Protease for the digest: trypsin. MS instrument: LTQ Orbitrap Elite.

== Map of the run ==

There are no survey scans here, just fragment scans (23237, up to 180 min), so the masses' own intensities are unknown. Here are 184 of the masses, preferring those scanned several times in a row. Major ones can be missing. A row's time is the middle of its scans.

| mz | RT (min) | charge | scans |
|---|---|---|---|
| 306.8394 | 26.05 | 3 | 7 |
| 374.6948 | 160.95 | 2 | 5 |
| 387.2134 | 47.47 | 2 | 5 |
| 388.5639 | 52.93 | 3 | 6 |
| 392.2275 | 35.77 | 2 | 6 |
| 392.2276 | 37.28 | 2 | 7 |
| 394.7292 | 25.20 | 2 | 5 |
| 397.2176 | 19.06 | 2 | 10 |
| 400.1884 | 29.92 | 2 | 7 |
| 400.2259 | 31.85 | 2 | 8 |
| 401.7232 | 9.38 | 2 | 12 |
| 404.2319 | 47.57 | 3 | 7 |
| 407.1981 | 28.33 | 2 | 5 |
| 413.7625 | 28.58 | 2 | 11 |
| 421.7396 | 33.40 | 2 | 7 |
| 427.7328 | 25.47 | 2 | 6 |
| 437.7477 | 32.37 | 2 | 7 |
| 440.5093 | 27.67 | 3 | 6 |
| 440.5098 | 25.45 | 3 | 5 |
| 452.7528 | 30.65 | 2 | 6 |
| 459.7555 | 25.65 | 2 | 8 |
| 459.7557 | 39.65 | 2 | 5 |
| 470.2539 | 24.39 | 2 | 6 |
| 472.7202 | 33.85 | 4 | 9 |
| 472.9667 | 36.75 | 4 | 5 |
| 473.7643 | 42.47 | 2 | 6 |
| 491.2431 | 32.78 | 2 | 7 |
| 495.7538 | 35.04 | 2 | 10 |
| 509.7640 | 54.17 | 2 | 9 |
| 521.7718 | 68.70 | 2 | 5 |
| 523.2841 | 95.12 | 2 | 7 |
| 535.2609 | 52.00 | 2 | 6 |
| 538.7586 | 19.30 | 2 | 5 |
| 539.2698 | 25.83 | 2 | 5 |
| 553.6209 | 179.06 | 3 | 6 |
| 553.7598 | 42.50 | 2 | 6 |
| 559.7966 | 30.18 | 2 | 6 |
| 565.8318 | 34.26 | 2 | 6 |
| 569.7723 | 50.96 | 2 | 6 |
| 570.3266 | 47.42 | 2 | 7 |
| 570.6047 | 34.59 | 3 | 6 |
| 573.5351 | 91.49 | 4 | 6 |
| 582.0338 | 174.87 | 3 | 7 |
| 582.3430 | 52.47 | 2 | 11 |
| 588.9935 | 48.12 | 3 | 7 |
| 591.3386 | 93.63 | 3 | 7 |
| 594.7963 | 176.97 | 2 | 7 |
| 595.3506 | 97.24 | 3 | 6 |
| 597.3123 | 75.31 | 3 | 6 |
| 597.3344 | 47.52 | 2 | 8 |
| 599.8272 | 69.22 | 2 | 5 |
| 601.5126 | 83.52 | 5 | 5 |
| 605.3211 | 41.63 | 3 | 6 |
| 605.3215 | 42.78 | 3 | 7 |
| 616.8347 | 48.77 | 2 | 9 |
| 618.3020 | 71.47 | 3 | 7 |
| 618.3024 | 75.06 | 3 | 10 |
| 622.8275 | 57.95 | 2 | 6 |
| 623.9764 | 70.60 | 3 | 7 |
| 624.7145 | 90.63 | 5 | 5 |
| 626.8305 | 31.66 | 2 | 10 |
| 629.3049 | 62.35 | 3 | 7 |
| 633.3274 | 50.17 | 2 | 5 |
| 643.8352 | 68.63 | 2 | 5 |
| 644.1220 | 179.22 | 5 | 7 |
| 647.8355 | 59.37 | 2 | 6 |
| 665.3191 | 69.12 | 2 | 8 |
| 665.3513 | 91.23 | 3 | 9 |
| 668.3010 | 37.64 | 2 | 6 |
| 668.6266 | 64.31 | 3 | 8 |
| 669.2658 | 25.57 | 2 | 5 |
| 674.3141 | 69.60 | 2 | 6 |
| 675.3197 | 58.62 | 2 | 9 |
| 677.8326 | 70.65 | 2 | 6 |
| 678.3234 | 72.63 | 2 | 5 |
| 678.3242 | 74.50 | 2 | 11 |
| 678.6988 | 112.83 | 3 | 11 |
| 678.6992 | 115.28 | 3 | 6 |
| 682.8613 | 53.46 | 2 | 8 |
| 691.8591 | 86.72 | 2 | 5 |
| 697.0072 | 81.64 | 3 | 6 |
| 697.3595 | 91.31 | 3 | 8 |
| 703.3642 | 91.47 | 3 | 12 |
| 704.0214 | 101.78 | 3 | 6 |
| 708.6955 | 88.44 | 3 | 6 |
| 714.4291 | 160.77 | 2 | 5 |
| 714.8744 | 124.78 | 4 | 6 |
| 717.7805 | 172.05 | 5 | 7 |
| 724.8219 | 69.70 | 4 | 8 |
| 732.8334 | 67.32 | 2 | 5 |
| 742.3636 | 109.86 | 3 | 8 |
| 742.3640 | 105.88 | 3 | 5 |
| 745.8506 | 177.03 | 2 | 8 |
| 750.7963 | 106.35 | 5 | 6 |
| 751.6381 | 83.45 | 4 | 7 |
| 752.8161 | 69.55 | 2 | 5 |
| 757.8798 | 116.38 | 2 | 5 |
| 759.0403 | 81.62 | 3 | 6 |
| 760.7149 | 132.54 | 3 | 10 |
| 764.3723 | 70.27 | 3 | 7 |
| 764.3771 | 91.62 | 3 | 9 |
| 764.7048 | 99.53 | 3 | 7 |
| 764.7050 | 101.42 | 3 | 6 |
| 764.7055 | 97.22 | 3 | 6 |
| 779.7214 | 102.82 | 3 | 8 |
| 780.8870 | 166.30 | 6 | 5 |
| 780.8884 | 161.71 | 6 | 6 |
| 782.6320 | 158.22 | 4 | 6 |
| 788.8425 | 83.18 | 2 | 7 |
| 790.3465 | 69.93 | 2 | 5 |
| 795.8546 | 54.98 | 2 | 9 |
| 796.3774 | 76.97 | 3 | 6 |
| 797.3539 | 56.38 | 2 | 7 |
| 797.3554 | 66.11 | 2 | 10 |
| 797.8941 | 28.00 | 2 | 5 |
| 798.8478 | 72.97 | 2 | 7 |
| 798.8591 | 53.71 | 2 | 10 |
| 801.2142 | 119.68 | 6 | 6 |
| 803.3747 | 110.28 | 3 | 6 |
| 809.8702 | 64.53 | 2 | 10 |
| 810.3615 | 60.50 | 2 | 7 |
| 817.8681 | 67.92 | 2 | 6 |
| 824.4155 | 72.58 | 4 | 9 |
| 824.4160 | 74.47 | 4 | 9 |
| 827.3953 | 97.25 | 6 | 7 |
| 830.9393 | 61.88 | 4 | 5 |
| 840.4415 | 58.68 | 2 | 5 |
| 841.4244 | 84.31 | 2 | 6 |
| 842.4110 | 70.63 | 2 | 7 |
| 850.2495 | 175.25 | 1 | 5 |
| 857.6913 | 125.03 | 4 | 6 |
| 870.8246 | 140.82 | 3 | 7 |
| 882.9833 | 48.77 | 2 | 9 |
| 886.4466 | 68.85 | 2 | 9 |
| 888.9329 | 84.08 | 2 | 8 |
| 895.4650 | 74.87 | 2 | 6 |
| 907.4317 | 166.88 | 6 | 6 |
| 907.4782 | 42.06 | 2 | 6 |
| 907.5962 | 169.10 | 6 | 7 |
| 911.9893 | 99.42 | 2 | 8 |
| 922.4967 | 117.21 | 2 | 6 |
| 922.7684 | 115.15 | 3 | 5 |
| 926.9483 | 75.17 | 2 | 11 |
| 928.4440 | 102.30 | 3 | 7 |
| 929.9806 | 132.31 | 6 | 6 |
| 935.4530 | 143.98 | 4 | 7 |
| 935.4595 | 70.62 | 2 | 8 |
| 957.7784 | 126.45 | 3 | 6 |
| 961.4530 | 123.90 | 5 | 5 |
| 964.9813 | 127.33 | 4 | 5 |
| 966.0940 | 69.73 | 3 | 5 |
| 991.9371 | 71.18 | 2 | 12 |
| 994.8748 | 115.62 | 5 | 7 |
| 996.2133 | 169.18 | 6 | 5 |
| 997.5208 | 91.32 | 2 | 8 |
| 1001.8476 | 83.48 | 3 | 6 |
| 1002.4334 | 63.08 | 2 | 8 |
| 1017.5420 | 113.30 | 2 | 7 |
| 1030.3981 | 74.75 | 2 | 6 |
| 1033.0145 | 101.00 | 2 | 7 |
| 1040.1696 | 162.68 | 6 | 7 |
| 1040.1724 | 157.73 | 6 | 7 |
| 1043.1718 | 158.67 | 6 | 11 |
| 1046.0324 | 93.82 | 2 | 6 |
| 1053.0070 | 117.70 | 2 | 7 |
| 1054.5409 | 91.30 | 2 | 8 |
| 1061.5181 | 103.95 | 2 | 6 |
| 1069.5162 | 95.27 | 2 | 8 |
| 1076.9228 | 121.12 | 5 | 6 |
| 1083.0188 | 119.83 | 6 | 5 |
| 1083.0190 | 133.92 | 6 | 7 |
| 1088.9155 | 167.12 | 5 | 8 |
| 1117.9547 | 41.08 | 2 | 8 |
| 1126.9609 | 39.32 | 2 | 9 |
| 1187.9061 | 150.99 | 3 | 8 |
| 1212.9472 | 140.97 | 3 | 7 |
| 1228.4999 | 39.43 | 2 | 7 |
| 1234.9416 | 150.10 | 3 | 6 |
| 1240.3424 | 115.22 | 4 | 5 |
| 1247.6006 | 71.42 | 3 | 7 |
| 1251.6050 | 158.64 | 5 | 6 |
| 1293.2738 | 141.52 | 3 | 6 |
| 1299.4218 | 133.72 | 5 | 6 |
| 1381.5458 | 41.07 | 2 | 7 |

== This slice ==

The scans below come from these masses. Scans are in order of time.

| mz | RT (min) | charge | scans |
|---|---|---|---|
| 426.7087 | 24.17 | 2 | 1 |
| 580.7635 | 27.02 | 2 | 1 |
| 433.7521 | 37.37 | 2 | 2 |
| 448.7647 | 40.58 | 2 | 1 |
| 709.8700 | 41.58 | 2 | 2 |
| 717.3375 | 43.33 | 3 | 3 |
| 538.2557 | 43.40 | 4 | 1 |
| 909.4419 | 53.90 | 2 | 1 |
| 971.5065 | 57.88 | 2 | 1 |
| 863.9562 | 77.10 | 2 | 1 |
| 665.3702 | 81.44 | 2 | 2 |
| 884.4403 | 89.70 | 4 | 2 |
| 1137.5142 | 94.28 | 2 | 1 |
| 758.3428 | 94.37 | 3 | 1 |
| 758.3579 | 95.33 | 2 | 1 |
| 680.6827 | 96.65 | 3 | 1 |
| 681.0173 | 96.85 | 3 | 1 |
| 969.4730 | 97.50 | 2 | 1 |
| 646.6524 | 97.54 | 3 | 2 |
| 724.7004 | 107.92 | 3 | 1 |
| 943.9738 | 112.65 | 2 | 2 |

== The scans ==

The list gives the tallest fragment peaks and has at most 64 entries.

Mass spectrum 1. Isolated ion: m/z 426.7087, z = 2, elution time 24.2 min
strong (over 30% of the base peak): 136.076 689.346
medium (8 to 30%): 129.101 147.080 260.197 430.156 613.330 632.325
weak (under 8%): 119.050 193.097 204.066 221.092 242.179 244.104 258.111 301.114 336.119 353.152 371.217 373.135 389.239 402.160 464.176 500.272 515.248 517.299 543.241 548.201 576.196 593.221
Ion assignments: 260.197 (y2); 389.239 (y3); 517.299 (y4); 632.325 (y5); 689.346 (y6); 221.092 (b2); 336.119 (b3); 464.176 (b4); 593.221 (b5); 129.101 (y1-H2O); 500.272 (y4-NH3); 576.196 (b5-NH3); 193.097 (a2); 258.111 (int QE); 301.114 (int GDQ); 373.135 (int DQE); 430.156 (int GDQE); 136.076 (imm(Y))
Hits:
1. YGDQEIK - 99%

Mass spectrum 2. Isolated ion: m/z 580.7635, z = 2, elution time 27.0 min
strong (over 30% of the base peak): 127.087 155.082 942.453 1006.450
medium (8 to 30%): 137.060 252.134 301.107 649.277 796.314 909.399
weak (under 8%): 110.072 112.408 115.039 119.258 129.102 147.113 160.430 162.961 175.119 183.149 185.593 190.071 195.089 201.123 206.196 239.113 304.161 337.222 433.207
Ion assignments: 175.119 (y1); 304.161 (y2); 433.207 (y3); 649.277 (y5); 796.314 (y6); 909.399 (y7); 1006.450 (y8); 155.082 (b2); 252.134 (b3); 942.453 (y8-CH4SO); 127.087 (a2)
Hits:
1. GPPIM[Oxidation]TDEER - 99%

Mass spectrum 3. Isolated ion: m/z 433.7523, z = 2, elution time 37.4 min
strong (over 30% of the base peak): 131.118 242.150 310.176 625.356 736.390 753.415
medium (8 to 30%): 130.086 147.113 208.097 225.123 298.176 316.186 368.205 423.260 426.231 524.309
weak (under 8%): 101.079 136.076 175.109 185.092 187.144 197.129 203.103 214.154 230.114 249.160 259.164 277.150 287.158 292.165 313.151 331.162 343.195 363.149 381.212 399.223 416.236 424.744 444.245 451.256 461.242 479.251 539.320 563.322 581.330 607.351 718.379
Ion assignments: 147.113 (y1); 310.176 (y2); 423.260 (y3); 524.309 (y4); 625.356 (y5); 753.415 (y6); 242.150 (b2); 343.195 (b3); 444.245 (b4); 130.086 (y1-NH3); 292.165 (y2-H2O); 607.351 (y5-H2O); 736.390 (y6-NH3); 368.205 (y6-H2O(2+)); 225.123 (b2-NH3); 426.231 (b4-H2O); 539.320 (b5-H2O); 214.154 (a2); 424.744 (precursor-H2O(2+)); 175.109 (int TT-CO); 185.092 (int TT-H2O); 203.103 (int TT); 230.114 (int QT); 298.176 (int TTI-H2O); 313.151 (int QTT-H2O); 316.186 (int TTI); 331.162 (int QTT); 479.251 (int TTIY); 136.076 (imm(Y))
Hits:
1. LQTTIYK - 99%

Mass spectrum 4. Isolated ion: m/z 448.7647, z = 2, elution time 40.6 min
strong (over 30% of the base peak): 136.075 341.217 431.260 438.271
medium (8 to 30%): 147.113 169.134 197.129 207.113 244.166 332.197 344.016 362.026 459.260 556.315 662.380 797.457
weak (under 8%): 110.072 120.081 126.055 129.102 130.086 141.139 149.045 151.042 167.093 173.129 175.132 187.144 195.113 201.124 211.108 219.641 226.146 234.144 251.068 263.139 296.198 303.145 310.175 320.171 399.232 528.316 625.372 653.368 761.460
Ion assignments: 147.113 (y1); 244.166 (y2); 797.457 (y7); 399.232 (y7(2+)); 341.217 (b3); 556.315 (b5); 653.368 (b6); 129.102 (y1-H2O); 130.086 (y1-NH3); 211.108 (b2-NH3); 528.316 (a5); 625.372 (a6)
Hits:
1. VQLQSPPK - 60%

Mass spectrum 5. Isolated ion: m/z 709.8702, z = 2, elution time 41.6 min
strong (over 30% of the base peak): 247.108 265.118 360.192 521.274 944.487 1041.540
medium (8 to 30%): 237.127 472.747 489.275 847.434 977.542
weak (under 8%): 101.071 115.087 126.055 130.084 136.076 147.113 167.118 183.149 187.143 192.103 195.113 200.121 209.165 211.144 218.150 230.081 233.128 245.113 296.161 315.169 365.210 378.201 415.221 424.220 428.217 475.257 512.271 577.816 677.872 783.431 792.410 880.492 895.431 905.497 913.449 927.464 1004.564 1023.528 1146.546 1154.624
Ion assignments: 147.113 (y1); 218.150 (y2); 847.434 (y7); 424.220 (y7(2+)); 944.487 (y8); 472.747 (y8(2+)); 1041.540 (y9); 521.274 (y9(2+)); 1154.624 (y10); 577.816 (y10(2+)); 265.118 (b2); 378.201 (b3); 475.257 (b4); 783.431 (y7-CH4SO); 880.492 (y8-CH4SO); 927.464 (y8-NH3); 977.542 (y9-CH4SO); 1023.528 (y9-H2O); 489.275 (y9-CH4SO(2+)); 512.271 (y9-H2O(2+)); 247.108 (b2-H2O); 360.192 (b3-H2O); 237.127 (a2); 677.872 (precursor-CH4SO(2+)); 167.118 (int PP-CO); 183.149 (int IP-CO); 195.113 (int PP); 211.144 (int IP); 101.071 (imm(Q)); 136.076 (imm(Y))
Hits:
1. YTIPPPKEQM[Oxidation]AK - 95%

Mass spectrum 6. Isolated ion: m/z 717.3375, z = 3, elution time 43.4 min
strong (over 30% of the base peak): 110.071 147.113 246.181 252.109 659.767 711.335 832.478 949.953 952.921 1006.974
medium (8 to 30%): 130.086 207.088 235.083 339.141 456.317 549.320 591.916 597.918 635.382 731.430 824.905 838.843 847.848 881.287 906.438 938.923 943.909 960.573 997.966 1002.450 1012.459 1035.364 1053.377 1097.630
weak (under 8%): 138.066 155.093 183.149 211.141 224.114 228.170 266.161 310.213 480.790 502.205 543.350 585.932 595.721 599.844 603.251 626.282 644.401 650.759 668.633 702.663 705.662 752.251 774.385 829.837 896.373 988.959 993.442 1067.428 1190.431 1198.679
Ion assignments: 147.113 (y1); 246.181 (y2); 456.317 (y4); 543.350 (y5); 644.401 (y6); 731.430 (y7); 832.478 (y8); 960.573 (y9); 480.790 (y9(2+)); 1097.630 (y10); 549.320 (y10(2+)); 1198.679 (y11); 599.844 (y11(2+)); 774.385 (y14(2+)); 824.905 (y15(2+)); 906.438 (y16(2+)); 949.953 (y17(2+)); 1006.974 (y18(2+)); 252.109 (b2); 339.141 (b3); 502.205 (b4); 603.251 (b5); 752.251 (b6); 881.287 (b7); 1053.377 (b9); 1190.431 (b10); 595.721 (b10(2+)); 659.767 (b11(2+)); 847.848 (b15(2+)); 896.373 (b16(2+)); 952.921 (b17(2+)); 1002.450 (b18(2+)); 130.086 (y1-NH3); 228.170 (y2-H2O); 997.966 (y18-H2O(2+)); 235.083 (b2-NH3); 1035.364 (b9-H2O); 650.759 (b11-H2O(2+)); 838.843 (b15-H2O(2+)); 943.909 (b17-H2O(2+)); 993.442 (b18-H2O(2+)); 224.114 (a2); 711.335 (precursor-H2O(3+)); 266.161 (int HK); 310.213 (int PIV); 110.071 (imm(H))
Hits:
1. HNSYTC[Methylthio]EATHKTSTSPIVK - 99%

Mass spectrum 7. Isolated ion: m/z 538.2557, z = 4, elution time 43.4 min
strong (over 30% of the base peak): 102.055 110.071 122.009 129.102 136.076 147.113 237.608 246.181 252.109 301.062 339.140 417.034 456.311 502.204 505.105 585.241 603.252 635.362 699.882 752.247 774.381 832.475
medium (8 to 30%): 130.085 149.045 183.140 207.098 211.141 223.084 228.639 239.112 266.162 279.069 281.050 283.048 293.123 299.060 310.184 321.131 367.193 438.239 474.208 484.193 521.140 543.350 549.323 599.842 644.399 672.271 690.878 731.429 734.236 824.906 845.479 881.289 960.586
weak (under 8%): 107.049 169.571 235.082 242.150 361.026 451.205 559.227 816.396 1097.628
Same neutral mass as scan 6, at another charge and at about the same time. The peaks in common include that scan's y6, y7, y8, y10, y10(2+), y11(2+), y14(2+) and y15(2+).
Ion assignments: 147.113 (y1); 246.181 (y2); 543.350 (y5); 644.399 (y6); 731.429 (y7); 832.475 (y8); 1097.628 (y10); 549.323 (y10(2+)); 599.842 (y11(2+)); 635.362 (y12(2+)); 699.882 (y13(2+)); 774.381 (y14(2+)); 824.906 (y15(2+)); 252.109 (b2); 339.140 (b3); 502.204 (b4); 603.252 (b5); 752.247 (b6); 881.289 (b7); 129.102 (y1-H2O); 130.085 (y1-NH3); 690.878 (y13-H2O(2+)); 816.396 (y15-NH3(2+)); 235.082 (b2-NH3); 321.131 (b3-H2O); 484.193 (b4-H2O); 585.241 (b5-H2O); 293.123 (b5-H2O(2+)); 734.236 (b6-H2O); 474.208 (a4); 239.112 (int TH); 266.162 (int HK); 102.055 (imm(E)); 110.071 (imm(H)); 136.076 (imm(Y))
Hits:
1. HNSYTC[Methylthio]EATHKTSTSPIVK - 99%

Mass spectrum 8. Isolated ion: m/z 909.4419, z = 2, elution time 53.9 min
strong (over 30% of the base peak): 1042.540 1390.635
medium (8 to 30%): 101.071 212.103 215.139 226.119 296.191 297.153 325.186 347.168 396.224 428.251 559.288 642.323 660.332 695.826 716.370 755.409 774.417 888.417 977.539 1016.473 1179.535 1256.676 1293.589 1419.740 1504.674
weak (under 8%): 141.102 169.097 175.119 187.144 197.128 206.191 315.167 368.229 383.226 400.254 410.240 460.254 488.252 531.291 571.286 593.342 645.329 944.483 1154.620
Ion assignments: 175.119 (y1); 347.168 (y3); 460.254 (y4); 645.329 (y6); 716.370 (y7); 888.417 (y9); 1016.473 (y10); 1179.535 (y11); 1293.589 (y12); 1390.635 (y13); 695.826 (y13(2+)); 1504.674 (y14); 215.139 (b2); 428.251 (b4); 571.286 (y5-NH3); 197.128 (b2-H2O); 296.191 (b3-H2O); 410.240 (b4-H2O); 187.144 (a2); 400.254 (a4); 212.103 (int NP); 297.153 (int TVN-H2O); 315.167 (int TVN); 101.071 (imm(Q))
Hits:
1. LTVNPNYQGDAGQLGDR - 99%

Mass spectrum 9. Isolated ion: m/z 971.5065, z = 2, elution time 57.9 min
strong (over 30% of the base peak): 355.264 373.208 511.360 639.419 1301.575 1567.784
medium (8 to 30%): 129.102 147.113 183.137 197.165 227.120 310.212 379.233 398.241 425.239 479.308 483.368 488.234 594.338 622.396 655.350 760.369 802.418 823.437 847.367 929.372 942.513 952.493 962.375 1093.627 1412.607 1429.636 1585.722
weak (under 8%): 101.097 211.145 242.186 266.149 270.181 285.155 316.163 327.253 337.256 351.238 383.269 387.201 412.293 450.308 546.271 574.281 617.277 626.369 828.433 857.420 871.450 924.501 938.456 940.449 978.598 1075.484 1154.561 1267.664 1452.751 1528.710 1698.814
Ion assignments: 147.113 (y1); 373.208 (y3); 488.234 (y4); 617.277 (y5); 847.367 (y7); 1075.484 (y9); 1301.575 (y11); 1429.636 (y12); 1528.710 (y13); 1585.722 (y14); 1698.814 (y15); 242.186 (b2); 412.293 (b4); 511.360 (b5); 639.419 (b6); 978.598 (b9); 1093.627 (b10); 1452.751 (b13); 1567.784 (b14); 129.102 (y1-H2O); 1412.607 (y12-NH3); 337.256 (b3-H2O); 622.396 (b6-NH3); 483.368 (a5); 270.181 (int IGV); 285.155 (int GVQ); 398.241 (int IGVQ)
Hits:
1. KLIGVQPEIDTEEDPEK at M+2 - 90%

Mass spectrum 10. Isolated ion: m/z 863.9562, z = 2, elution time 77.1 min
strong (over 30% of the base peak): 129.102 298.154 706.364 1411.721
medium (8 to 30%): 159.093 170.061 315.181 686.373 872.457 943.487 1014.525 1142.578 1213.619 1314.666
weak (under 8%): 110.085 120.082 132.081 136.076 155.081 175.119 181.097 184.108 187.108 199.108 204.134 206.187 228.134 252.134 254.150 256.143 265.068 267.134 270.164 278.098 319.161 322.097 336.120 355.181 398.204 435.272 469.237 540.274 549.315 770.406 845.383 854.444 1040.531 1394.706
Ion assignments: 175.119 (y1); 435.272 (y3); 549.315 (y4); 686.373 (y5); 872.457 (y6); 943.487 (y7); 1014.525 (y8); 1142.578 (y9); 1213.619 (y10); 1314.666 (y11); 1411.721 (y12); 706.364 (y12(2+)); 770.406 (y13(2+)); 315.181 (b2); 854.444 (b8); 1040.531 (b9); 1394.706 (y12-NH3); 298.154 (b2-NH3); 181.097 (int PT-H2O); 199.108 (int PT); 228.134 (int NI); 398.204 (int PTAQ); 469.237 (int PTAQA); 540.274 (int PTAQAA); 120.082 (imm(F)); 159.093 (imm(W))
Hits:
1. WKPTAQAAWHNIFR at M+1 - 99%

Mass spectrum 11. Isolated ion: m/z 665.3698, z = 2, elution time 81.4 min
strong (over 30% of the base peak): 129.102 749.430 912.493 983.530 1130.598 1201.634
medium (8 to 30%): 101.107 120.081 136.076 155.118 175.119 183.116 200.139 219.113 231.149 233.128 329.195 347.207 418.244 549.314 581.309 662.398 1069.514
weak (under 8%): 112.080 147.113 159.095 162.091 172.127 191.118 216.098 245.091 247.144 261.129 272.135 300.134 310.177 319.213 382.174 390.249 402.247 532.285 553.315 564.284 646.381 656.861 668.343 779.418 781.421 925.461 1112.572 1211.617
Ion assignments: no assignments
Hits: no reliable match

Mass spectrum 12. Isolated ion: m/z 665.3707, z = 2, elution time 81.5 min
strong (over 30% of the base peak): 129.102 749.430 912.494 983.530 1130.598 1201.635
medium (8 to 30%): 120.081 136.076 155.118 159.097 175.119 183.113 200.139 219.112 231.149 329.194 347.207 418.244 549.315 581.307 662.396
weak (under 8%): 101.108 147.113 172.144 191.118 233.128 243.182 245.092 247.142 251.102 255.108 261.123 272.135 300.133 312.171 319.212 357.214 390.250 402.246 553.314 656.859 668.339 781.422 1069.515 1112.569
Ion assignments: no assignments
Hits: unidentified

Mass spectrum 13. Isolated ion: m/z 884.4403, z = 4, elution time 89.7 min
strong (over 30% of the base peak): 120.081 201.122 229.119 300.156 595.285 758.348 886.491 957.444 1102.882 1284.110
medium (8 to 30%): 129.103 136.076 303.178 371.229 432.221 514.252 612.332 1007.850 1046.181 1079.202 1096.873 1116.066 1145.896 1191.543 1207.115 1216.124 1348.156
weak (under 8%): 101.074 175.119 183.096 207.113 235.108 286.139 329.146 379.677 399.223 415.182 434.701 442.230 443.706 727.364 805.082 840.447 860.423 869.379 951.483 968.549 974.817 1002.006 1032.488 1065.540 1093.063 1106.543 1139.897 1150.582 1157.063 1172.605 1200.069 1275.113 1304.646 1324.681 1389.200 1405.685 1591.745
Ion assignments: 175.119 (y1); 303.178 (y2); 432.221 (y3); 595.285 (y4); 758.348 (y5); 379.677 (y5(2+)); 443.706 (y6(2+)); 957.444 (y7); 1191.543 (y9); 1405.685 (y11); 1591.745 (y13); 860.423 (y14(2+)); 1032.488 (y17(2+)); 1200.069 (y20(2+)); 1284.110 (y22(2+)); 1348.156 (y23(2+)); 974.817 (y25(3+)); 1046.181 (y27(3+)); 1079.202 (y28(3+)); 1102.882 (y29(3+)); 1145.896 (y30(3+)); 229.119 (b2); 300.156 (b3); 399.223 (b4); 514.252 (b5); 727.364 (b7); 840.447 (b8); 968.549 (b9); 612.332 (b12(2+)); 1065.540 (b20(2+)); 1116.066 (b21(2+)); 1172.605 (b22(2+)); 1216.124 (b23(2+)); 1389.200 (b26(2+)); 869.379 (y6-NH3); 434.701 (y6-H2O(2+)); 1275.113 (y22-H2O(2+)); 1207.115 (b23-H2O(2+)); 201.122 (a2); 371.229 (a4); 207.113 (int SF-CO); 235.108 (int SF); 286.139 (int AVD); 329.146 (int DVN); 415.182 (int EAVD); 442.230 (int DVNL); 120.081 (imm(F)); 136.076 (imm(Y))
Hits:
1. VEAVDVNLKPASTFTNEKGETISFAQYYEQR - 99%

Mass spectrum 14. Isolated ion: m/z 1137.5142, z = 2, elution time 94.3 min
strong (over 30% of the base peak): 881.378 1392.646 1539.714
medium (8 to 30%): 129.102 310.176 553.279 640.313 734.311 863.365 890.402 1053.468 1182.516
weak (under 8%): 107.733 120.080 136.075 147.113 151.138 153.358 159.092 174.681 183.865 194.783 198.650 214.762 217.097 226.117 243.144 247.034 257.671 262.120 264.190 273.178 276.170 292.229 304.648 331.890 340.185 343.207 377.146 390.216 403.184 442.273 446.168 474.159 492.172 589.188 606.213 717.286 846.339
Ion assignments: 147.113 (y1); 310.176 (y2); 553.279 (y4); 640.313 (y5); 890.402 (y7); 1053.468 (y8); 1182.516 (y9); 1392.646 (y11); 1539.714 (y12); 262.120 (b3); 377.146 (b4); 492.172 (b5); 606.213 (b6); 734.311 (b7); 881.378 (b8); 129.102 (y1-H2O); 474.159 (b5-H2O); 589.188 (b6-NH3); 717.286 (b7-NH3); 863.365 (b8-H2O); 243.144 (int NK); 276.170 (int KF); 340.185 (int PLE); 390.216 (int NKF); 120.080 (imm(F)); 136.075 (imm(Y)); 159.092 (imm(W))
Hits:
1. FGGDDNKFPLEYSYSGWYK at M+1 - 99%

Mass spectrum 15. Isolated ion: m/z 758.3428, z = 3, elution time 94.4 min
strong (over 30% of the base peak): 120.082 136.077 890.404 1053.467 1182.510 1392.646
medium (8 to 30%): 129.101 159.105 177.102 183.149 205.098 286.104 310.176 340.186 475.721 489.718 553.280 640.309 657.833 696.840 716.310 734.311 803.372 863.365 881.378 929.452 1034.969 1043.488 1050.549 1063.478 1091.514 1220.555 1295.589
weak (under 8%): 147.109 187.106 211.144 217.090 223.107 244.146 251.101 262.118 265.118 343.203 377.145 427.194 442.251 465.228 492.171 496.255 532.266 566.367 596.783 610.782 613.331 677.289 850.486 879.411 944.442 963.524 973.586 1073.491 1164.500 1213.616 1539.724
Ion assignments: 310.176 (y2); 496.255 (y3); 553.280 (y4); 640.309 (y5); 803.372 (y6); 890.404 (y7); 1053.467 (y8); 1182.510 (y9); 1295.589 (y10); 1392.646 (y11); 1539.724 (y12); 1034.969 (y17(2+)); 1063.478 (y18(2+)); 205.098 (b2); 262.118 (b3); 377.145 (b4); 492.171 (b5); 734.311 (b7); 881.378 (b8); 489.718 (b9(2+)); 1091.514 (b10); 1220.555 (b11); 610.782 (b11(2+)); 129.101 (y1-H2O); 1164.500 (y9-H2O); 863.365 (b8-H2O); 177.102 (a2); 183.149 (int PL-CO); 211.144 (int PL); 223.107 (int YS-CO); 251.101 (int YS); 340.186 (int PLE); 120.082 (imm(F)); 136.077 (imm(Y))
Hits:
1. FGGDDNKFPLEYSYSGWYK - 99%

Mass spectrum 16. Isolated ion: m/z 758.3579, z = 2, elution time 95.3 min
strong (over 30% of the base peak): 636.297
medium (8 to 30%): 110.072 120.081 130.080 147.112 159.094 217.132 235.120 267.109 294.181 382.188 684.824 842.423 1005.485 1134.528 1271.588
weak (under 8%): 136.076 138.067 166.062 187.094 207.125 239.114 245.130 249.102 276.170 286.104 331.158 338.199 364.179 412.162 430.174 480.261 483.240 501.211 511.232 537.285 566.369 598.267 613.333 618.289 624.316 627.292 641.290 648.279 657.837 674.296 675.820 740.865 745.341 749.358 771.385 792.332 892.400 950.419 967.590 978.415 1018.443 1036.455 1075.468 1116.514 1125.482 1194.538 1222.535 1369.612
Ion assignments: 147.112 (y1); 294.181 (y2); 480.261 (y3); 537.285 (y4); 624.316 (y5); 771.385 (y6); 842.423 (y7); 1005.485 (y8); 1134.528 (y9); 1271.588 (y10); 636.297 (y10(2+)); 684.824 (y11(2+)); 245.130 (b2); 382.188 (b3); 511.232 (b4); 674.296 (b5); 892.400 (b7); 1036.455 (b9); 1222.535 (b10); 1369.612 (b11); 276.170 (y2-H2O); 1116.514 (y9-H2O); 627.292 (y10-H2O(2+)); 675.820 (y11-H2O(2+)); 364.179 (b3-H2O); 1018.443 (b9-H2O); 217.132 (a2); 483.240 (a4); 1194.538 (a10); 749.358 (precursor-H2O(2+)); 207.125 (int PH-CO); 235.120 (int PH); 239.114 (int HE-CO); 267.109 (int HE); 412.162 (int HEY-H2O); 430.174 (int HEY); 501.211 (int HEYA); 598.267 (int PHEYA); 110.072 (imm(H)); 120.081 (imm(F)); 136.076 (imm(Y)); 159.094 (imm(W))
Hits:
1. FPHEYAFSGWFK - 99%

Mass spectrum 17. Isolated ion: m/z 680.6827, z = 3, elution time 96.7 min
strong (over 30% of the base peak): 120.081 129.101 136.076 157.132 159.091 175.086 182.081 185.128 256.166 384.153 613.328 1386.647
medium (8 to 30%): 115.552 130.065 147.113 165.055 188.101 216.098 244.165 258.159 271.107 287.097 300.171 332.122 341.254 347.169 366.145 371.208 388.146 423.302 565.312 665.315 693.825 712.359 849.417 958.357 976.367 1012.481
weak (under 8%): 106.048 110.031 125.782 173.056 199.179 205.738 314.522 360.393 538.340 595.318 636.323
Ion assignments: 712.359 (y6); 849.417 (y7); 1012.481 (y8); 665.315 (y11(2+)); 1386.647 (y12); 693.825 (y12(2+)); 185.128 (b2); 256.166 (b3); 258.159 (y2-H2O); 157.132 (a2); 300.171 (int IW); 371.208 (int AIW); 384.153 (int GYY); 120.081 (imm(F)); 136.076 (imm(Y)); 159.091 (imm(W))
Hits:
1. ALAIWVGPGYYHFTTSTR - 90%

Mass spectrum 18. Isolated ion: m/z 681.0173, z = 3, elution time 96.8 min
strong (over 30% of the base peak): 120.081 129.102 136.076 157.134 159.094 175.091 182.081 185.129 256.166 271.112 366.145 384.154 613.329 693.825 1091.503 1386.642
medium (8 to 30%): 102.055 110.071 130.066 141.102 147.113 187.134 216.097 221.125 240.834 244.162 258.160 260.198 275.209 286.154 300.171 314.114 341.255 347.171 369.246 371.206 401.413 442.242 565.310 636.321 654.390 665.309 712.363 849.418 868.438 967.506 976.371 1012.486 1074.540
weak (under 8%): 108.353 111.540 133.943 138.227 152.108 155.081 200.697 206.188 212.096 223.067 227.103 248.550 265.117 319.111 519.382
Ion assignments: 712.363 (y6); 849.418 (y7); 1012.486 (y8); 665.309 (y11(2+)); 1386.642 (y12); 693.825 (y12(2+)); 185.129 (b2); 256.166 (b3); 369.246 (b4); 654.390 (b6); 258.160 (y2-H2O); 157.134 (a2); 341.255 (a4); 155.081 (int GP); 286.154 (int WV); 300.171 (int IW); 371.206 (int AIW); 384.154 (int GYY); 110.071 (imm(H)); 120.081 (imm(F)); 136.076 (imm(Y)); 159.094 (imm(W))
Hits:
1. ALAIWVGPGYYHFTTSTR at M+1 - 90%

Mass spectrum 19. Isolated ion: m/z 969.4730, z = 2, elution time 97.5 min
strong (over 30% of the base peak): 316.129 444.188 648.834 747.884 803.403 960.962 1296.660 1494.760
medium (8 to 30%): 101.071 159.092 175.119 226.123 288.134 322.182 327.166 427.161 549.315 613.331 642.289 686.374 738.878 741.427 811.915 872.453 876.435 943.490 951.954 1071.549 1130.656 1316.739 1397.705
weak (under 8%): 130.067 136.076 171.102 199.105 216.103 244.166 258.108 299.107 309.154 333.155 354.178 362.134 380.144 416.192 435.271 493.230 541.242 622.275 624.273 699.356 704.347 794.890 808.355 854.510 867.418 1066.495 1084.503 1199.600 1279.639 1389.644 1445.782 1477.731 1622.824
Ion assignments: 175.119 (y1); 435.271 (y3); 549.315 (y4); 686.374 (y5); 872.453 (y6); 943.490 (y7); 1071.549 (y8); 1199.600 (y9); 1296.660 (y10); 648.834 (y10(2+)); 1397.705 (y11); 699.356 (y11(2+)); 1494.760 (y12); 747.884 (y12(2+)); 1622.824 (y13); 811.915 (y13(2+)); 876.435 (y14(2+)); 316.129 (b2); 444.188 (b3); 541.242 (b4); 642.289 (b5); 1066.495 (b9); 1389.644 (b11); 1279.639 (y10-NH3); 1477.731 (y12-NH3); 738.878 (y12-H2O(2+)); 803.403 (y13-NH3(2+)); 427.161 (b3-NH3); 624.273 (b5-H2O); 288.134 (a2); 416.192 (a3); 960.962 (precursor-NH3(2+)); 258.108 (int EQ); 309.154 (int QPT-H2O); 327.166 (int QPT); 354.178 (int PQQ); 101.071 (imm(Q)); 159.092 (imm(W))
Hits:
1. WEQPTPQQAWHNLFR - 50%
2. WEQPTPQQAWHNIFR - 50%
The sequence fits with Ile and with Leu.

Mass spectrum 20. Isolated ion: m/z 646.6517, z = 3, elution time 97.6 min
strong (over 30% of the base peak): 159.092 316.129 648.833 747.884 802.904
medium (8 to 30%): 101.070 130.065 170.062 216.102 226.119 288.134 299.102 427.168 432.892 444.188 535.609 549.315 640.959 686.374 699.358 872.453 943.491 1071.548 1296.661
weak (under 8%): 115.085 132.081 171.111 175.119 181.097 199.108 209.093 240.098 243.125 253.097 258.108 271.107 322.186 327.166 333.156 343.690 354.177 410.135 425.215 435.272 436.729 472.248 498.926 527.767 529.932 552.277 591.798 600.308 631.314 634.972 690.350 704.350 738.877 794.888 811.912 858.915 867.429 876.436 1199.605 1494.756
Ion assignments: 175.119 (y1); 322.186 (y2); 435.272 (y3); 549.315 (y4); 686.374 (y5); 343.690 (y5(2+)); 872.453 (y6); 436.729 (y6(2+)); 943.491 (y7); 472.248 (y7(2+)); 1071.548 (y8); 1199.605 (y9); 600.308 (y9(2+)); 1296.661 (y10); 648.833 (y10(2+)); 699.358 (y11(2+)); 1494.756 (y12); 747.884 (y12(2+)); 498.926 (y12(3+)); 811.912 (y13(2+)); 876.436 (y14(2+)); 316.129 (b2); 444.188 (b3); 527.767 (y8-NH3(2+)); 591.798 (y9-NH3(2+)); 690.350 (y11-H2O(2+)); 738.877 (y12-H2O(2+)); 802.904 (y13-H2O(2+)); 867.429 (y14-H2O(2+)); 288.134 (a2); 181.097 (int PT-H2O); 199.108 (int PT); 226.119 (int QP); 240.098 (int EQ-H2O); 258.108 (int EQ); 327.166 (int QPT); 354.177 (int PQQ); 425.215 (int PQQA); 552.277 (int PTPQQ); 101.070 (imm(Q)); 159.092 (imm(W))
Hits:
1. WEQPTPQQAWHNLFR - 50%
2. WEQPTPQQAWHNIFR - 50%
The sequence fits with Ile and with Leu.

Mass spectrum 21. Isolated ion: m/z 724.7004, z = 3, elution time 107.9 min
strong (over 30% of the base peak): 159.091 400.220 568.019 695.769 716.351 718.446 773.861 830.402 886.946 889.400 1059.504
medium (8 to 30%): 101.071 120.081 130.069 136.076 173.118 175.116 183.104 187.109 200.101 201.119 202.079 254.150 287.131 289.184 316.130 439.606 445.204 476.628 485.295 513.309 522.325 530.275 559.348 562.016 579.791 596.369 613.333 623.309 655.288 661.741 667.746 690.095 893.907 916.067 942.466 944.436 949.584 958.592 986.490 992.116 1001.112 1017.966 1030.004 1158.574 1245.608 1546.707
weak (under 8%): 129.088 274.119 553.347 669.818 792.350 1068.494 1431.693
Ion assignments: 175.116 (y1); 655.288 (y5); 792.350 (y6); 889.400 (y7); 445.204 (y7(2+)); 1059.504 (y9); 1158.574 (y10); 579.791 (y10(2+)); 1245.608 (y11); 623.309 (y11(2+)); 1431.693 (y12); 716.351 (y12(2+)); 1546.707 (y13); 773.861 (y13(2+)); 830.402 (y14(2+)); 886.946 (y15(2+)); 986.490 (y17(2+)); 1030.004 (y18(2+)); 400.220 (b4); 513.309 (b5); 287.131 (y2-NH3); 942.466 (y16-NH3(2+)); 254.150 (b3-H2O); 187.109 (int SV); 274.119 (int WS); 101.071 (imm(Q)); 136.076 (imm(Y)); 159.091 (imm(W))
Hits:
1. ISAQLLDWSVGLPHGYMER - 99%

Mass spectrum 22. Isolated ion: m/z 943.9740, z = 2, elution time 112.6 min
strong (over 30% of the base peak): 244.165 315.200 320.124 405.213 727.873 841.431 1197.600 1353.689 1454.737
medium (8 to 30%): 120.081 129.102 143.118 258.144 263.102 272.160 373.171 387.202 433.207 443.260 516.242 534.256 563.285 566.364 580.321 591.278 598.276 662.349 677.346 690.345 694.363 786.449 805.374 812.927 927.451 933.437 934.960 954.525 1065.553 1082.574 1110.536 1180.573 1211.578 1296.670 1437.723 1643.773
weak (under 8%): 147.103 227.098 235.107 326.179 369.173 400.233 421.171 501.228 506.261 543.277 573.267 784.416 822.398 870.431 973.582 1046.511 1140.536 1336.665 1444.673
Ion assignments: 244.165 (y2); 315.200 (y3); 443.260 (y4); 580.321 (y5); 694.363 (y6); 841.431 (y7); 954.525 (y8); 1082.574 (y9); 1197.600 (y10); 1296.670 (y11); 1353.689 (y12); 677.346 (y12(2+)); 1454.737 (y13); 727.873 (y13(2+)); 784.416 (y14(2+)); 812.927 (y15(2+)); 870.431 (y16(2+)); 263.102 (b2); 320.124 (b3); 433.207 (b4); 534.256 (b5); 591.278 (b6); 690.345 (b7); 805.374 (b8); 933.437 (b9); 1046.511 (b10); 1444.673 (b13); 1643.773 (b15); 822.398 (b15(2+)); 129.102 (y1-H2O); 1065.553 (y9-NH3); 1180.573 (y10-NH3); 1336.665 (y12-NH3); 1437.723 (y13-NH3); 516.242 (b5-H2O); 573.267 (b6-H2O); 235.107 (a2); 405.213 (a4); 506.261 (a5); 563.285 (a6); 662.349 (a7); 934.960 (precursor-H2O(2+)); 258.144 (int TGV); 272.160 (int GIT); 373.171 (int TGVD); 120.081 (imm(F))
Hits:
1. FDGITGVDQIFNHQAPK - 99%

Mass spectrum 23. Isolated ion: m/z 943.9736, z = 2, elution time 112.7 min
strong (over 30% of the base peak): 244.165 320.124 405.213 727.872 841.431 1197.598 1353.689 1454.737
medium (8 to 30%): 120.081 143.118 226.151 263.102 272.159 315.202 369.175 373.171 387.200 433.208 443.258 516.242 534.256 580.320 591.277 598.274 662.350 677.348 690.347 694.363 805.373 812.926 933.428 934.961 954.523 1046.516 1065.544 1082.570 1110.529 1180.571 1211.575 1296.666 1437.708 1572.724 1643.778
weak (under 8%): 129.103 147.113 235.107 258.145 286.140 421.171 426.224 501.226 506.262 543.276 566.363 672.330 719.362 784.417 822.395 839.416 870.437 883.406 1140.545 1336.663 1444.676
The same precursor as scan 22 and at about the same time. Recurring here: scan 22's y11, y12, y12(2+), y13, y13(2+), y14(2+), y15(2+) and y16(2+).
Ion assignments: 147.113 (y1); 244.165 (y2); 315.202 (y3); 443.258 (y4); 580.320 (y5); 694.363 (y6); 841.431 (y7); 954.523 (y8); 1082.570 (y9); 1197.598 (y10); 1296.666 (y11); 1353.689 (y12); 677.348 (y12(2+)); 1454.737 (y13); 727.872 (y13(2+)); 784.417 (y14(2+)); 812.926 (y15(2+)); 870.437 (y16(2+)); 263.102 (b2); 320.124 (b3); 433.208 (b4); 534.256 (b5); 591.277 (b6); 690.347 (b7); 805.373 (b8); 933.428 (b9); 1046.516 (b10); 1444.676 (b13); 1643.778 (b15); 822.395 (b15(2+)); 129.103 (y1-H2O); 1065.544 (y9-NH3); 1180.571 (y10-NH3); 1336.663 (y12-NH3); 1437.708 (y13-NH3); 719.362 (y13-NH3(2+)); 516.242 (b5-H2O); 672.330 (b7-H2O); 235.107 (a2); 405.213 (a4); 506.262 (a5); 662.350 (a7); 934.961 (precursor-H2O(2+)); 258.145 (int TGV); 272.159 (int GIT); 286.140 (int DGI); 373.171 (int TGVD); 120.081 (imm(F))
Hits:
1. FDGITGVDQIFNHQAPK - 99%

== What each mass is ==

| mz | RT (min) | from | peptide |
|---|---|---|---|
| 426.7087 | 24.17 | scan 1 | YGDQEIK |
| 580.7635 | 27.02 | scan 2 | GPPIM[Oxidation]TDEER |
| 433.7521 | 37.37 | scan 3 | LQTTIYK |
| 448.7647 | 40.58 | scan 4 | VQLQSPPK (uncertain) |
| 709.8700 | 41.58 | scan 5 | YTIPPPKEQM[Oxidation]AK |
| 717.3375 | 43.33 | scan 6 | HNSYTC[Methylthio]EATHKTSTSPIVK |
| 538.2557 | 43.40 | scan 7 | HNSYTC[Methylthio]EATHKTSTSPIVK |
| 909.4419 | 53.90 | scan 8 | LTVNPNYQGDAGQLGDR |
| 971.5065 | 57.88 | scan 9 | KLIGVQPEIDTEEDPEK at M+2 |
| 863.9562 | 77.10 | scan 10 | WKPTAQAAWHNIFR at M+1 |
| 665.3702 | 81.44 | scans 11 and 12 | not assigned |
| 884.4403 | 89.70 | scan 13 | VEAVDVNLKPASTFTNEKGETISFAQYYEQR |
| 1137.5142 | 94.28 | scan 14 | FGGDDNKFPLEYSYSGWYK at M+1 |
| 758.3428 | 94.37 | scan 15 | FGGDDNKFPLEYSYSGWYK |
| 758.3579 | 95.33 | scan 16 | FPHEYAFSGWFK |
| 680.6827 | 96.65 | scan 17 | ALAIWVGPGYYHFTTSTR |
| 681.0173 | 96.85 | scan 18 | ALAIWVGPGYYHFTTSTR at M+1 |
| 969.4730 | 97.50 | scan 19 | WEQPTPQQAWHNLFR (I or L uncertain) |
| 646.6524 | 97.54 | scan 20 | WEQPTPQQAWHNLFR (I or L uncertain) |
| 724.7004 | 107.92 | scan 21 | ISAQLLDWSVGLPHGYMER |
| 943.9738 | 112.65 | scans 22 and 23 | FDGITGVDQIFNHQAPK |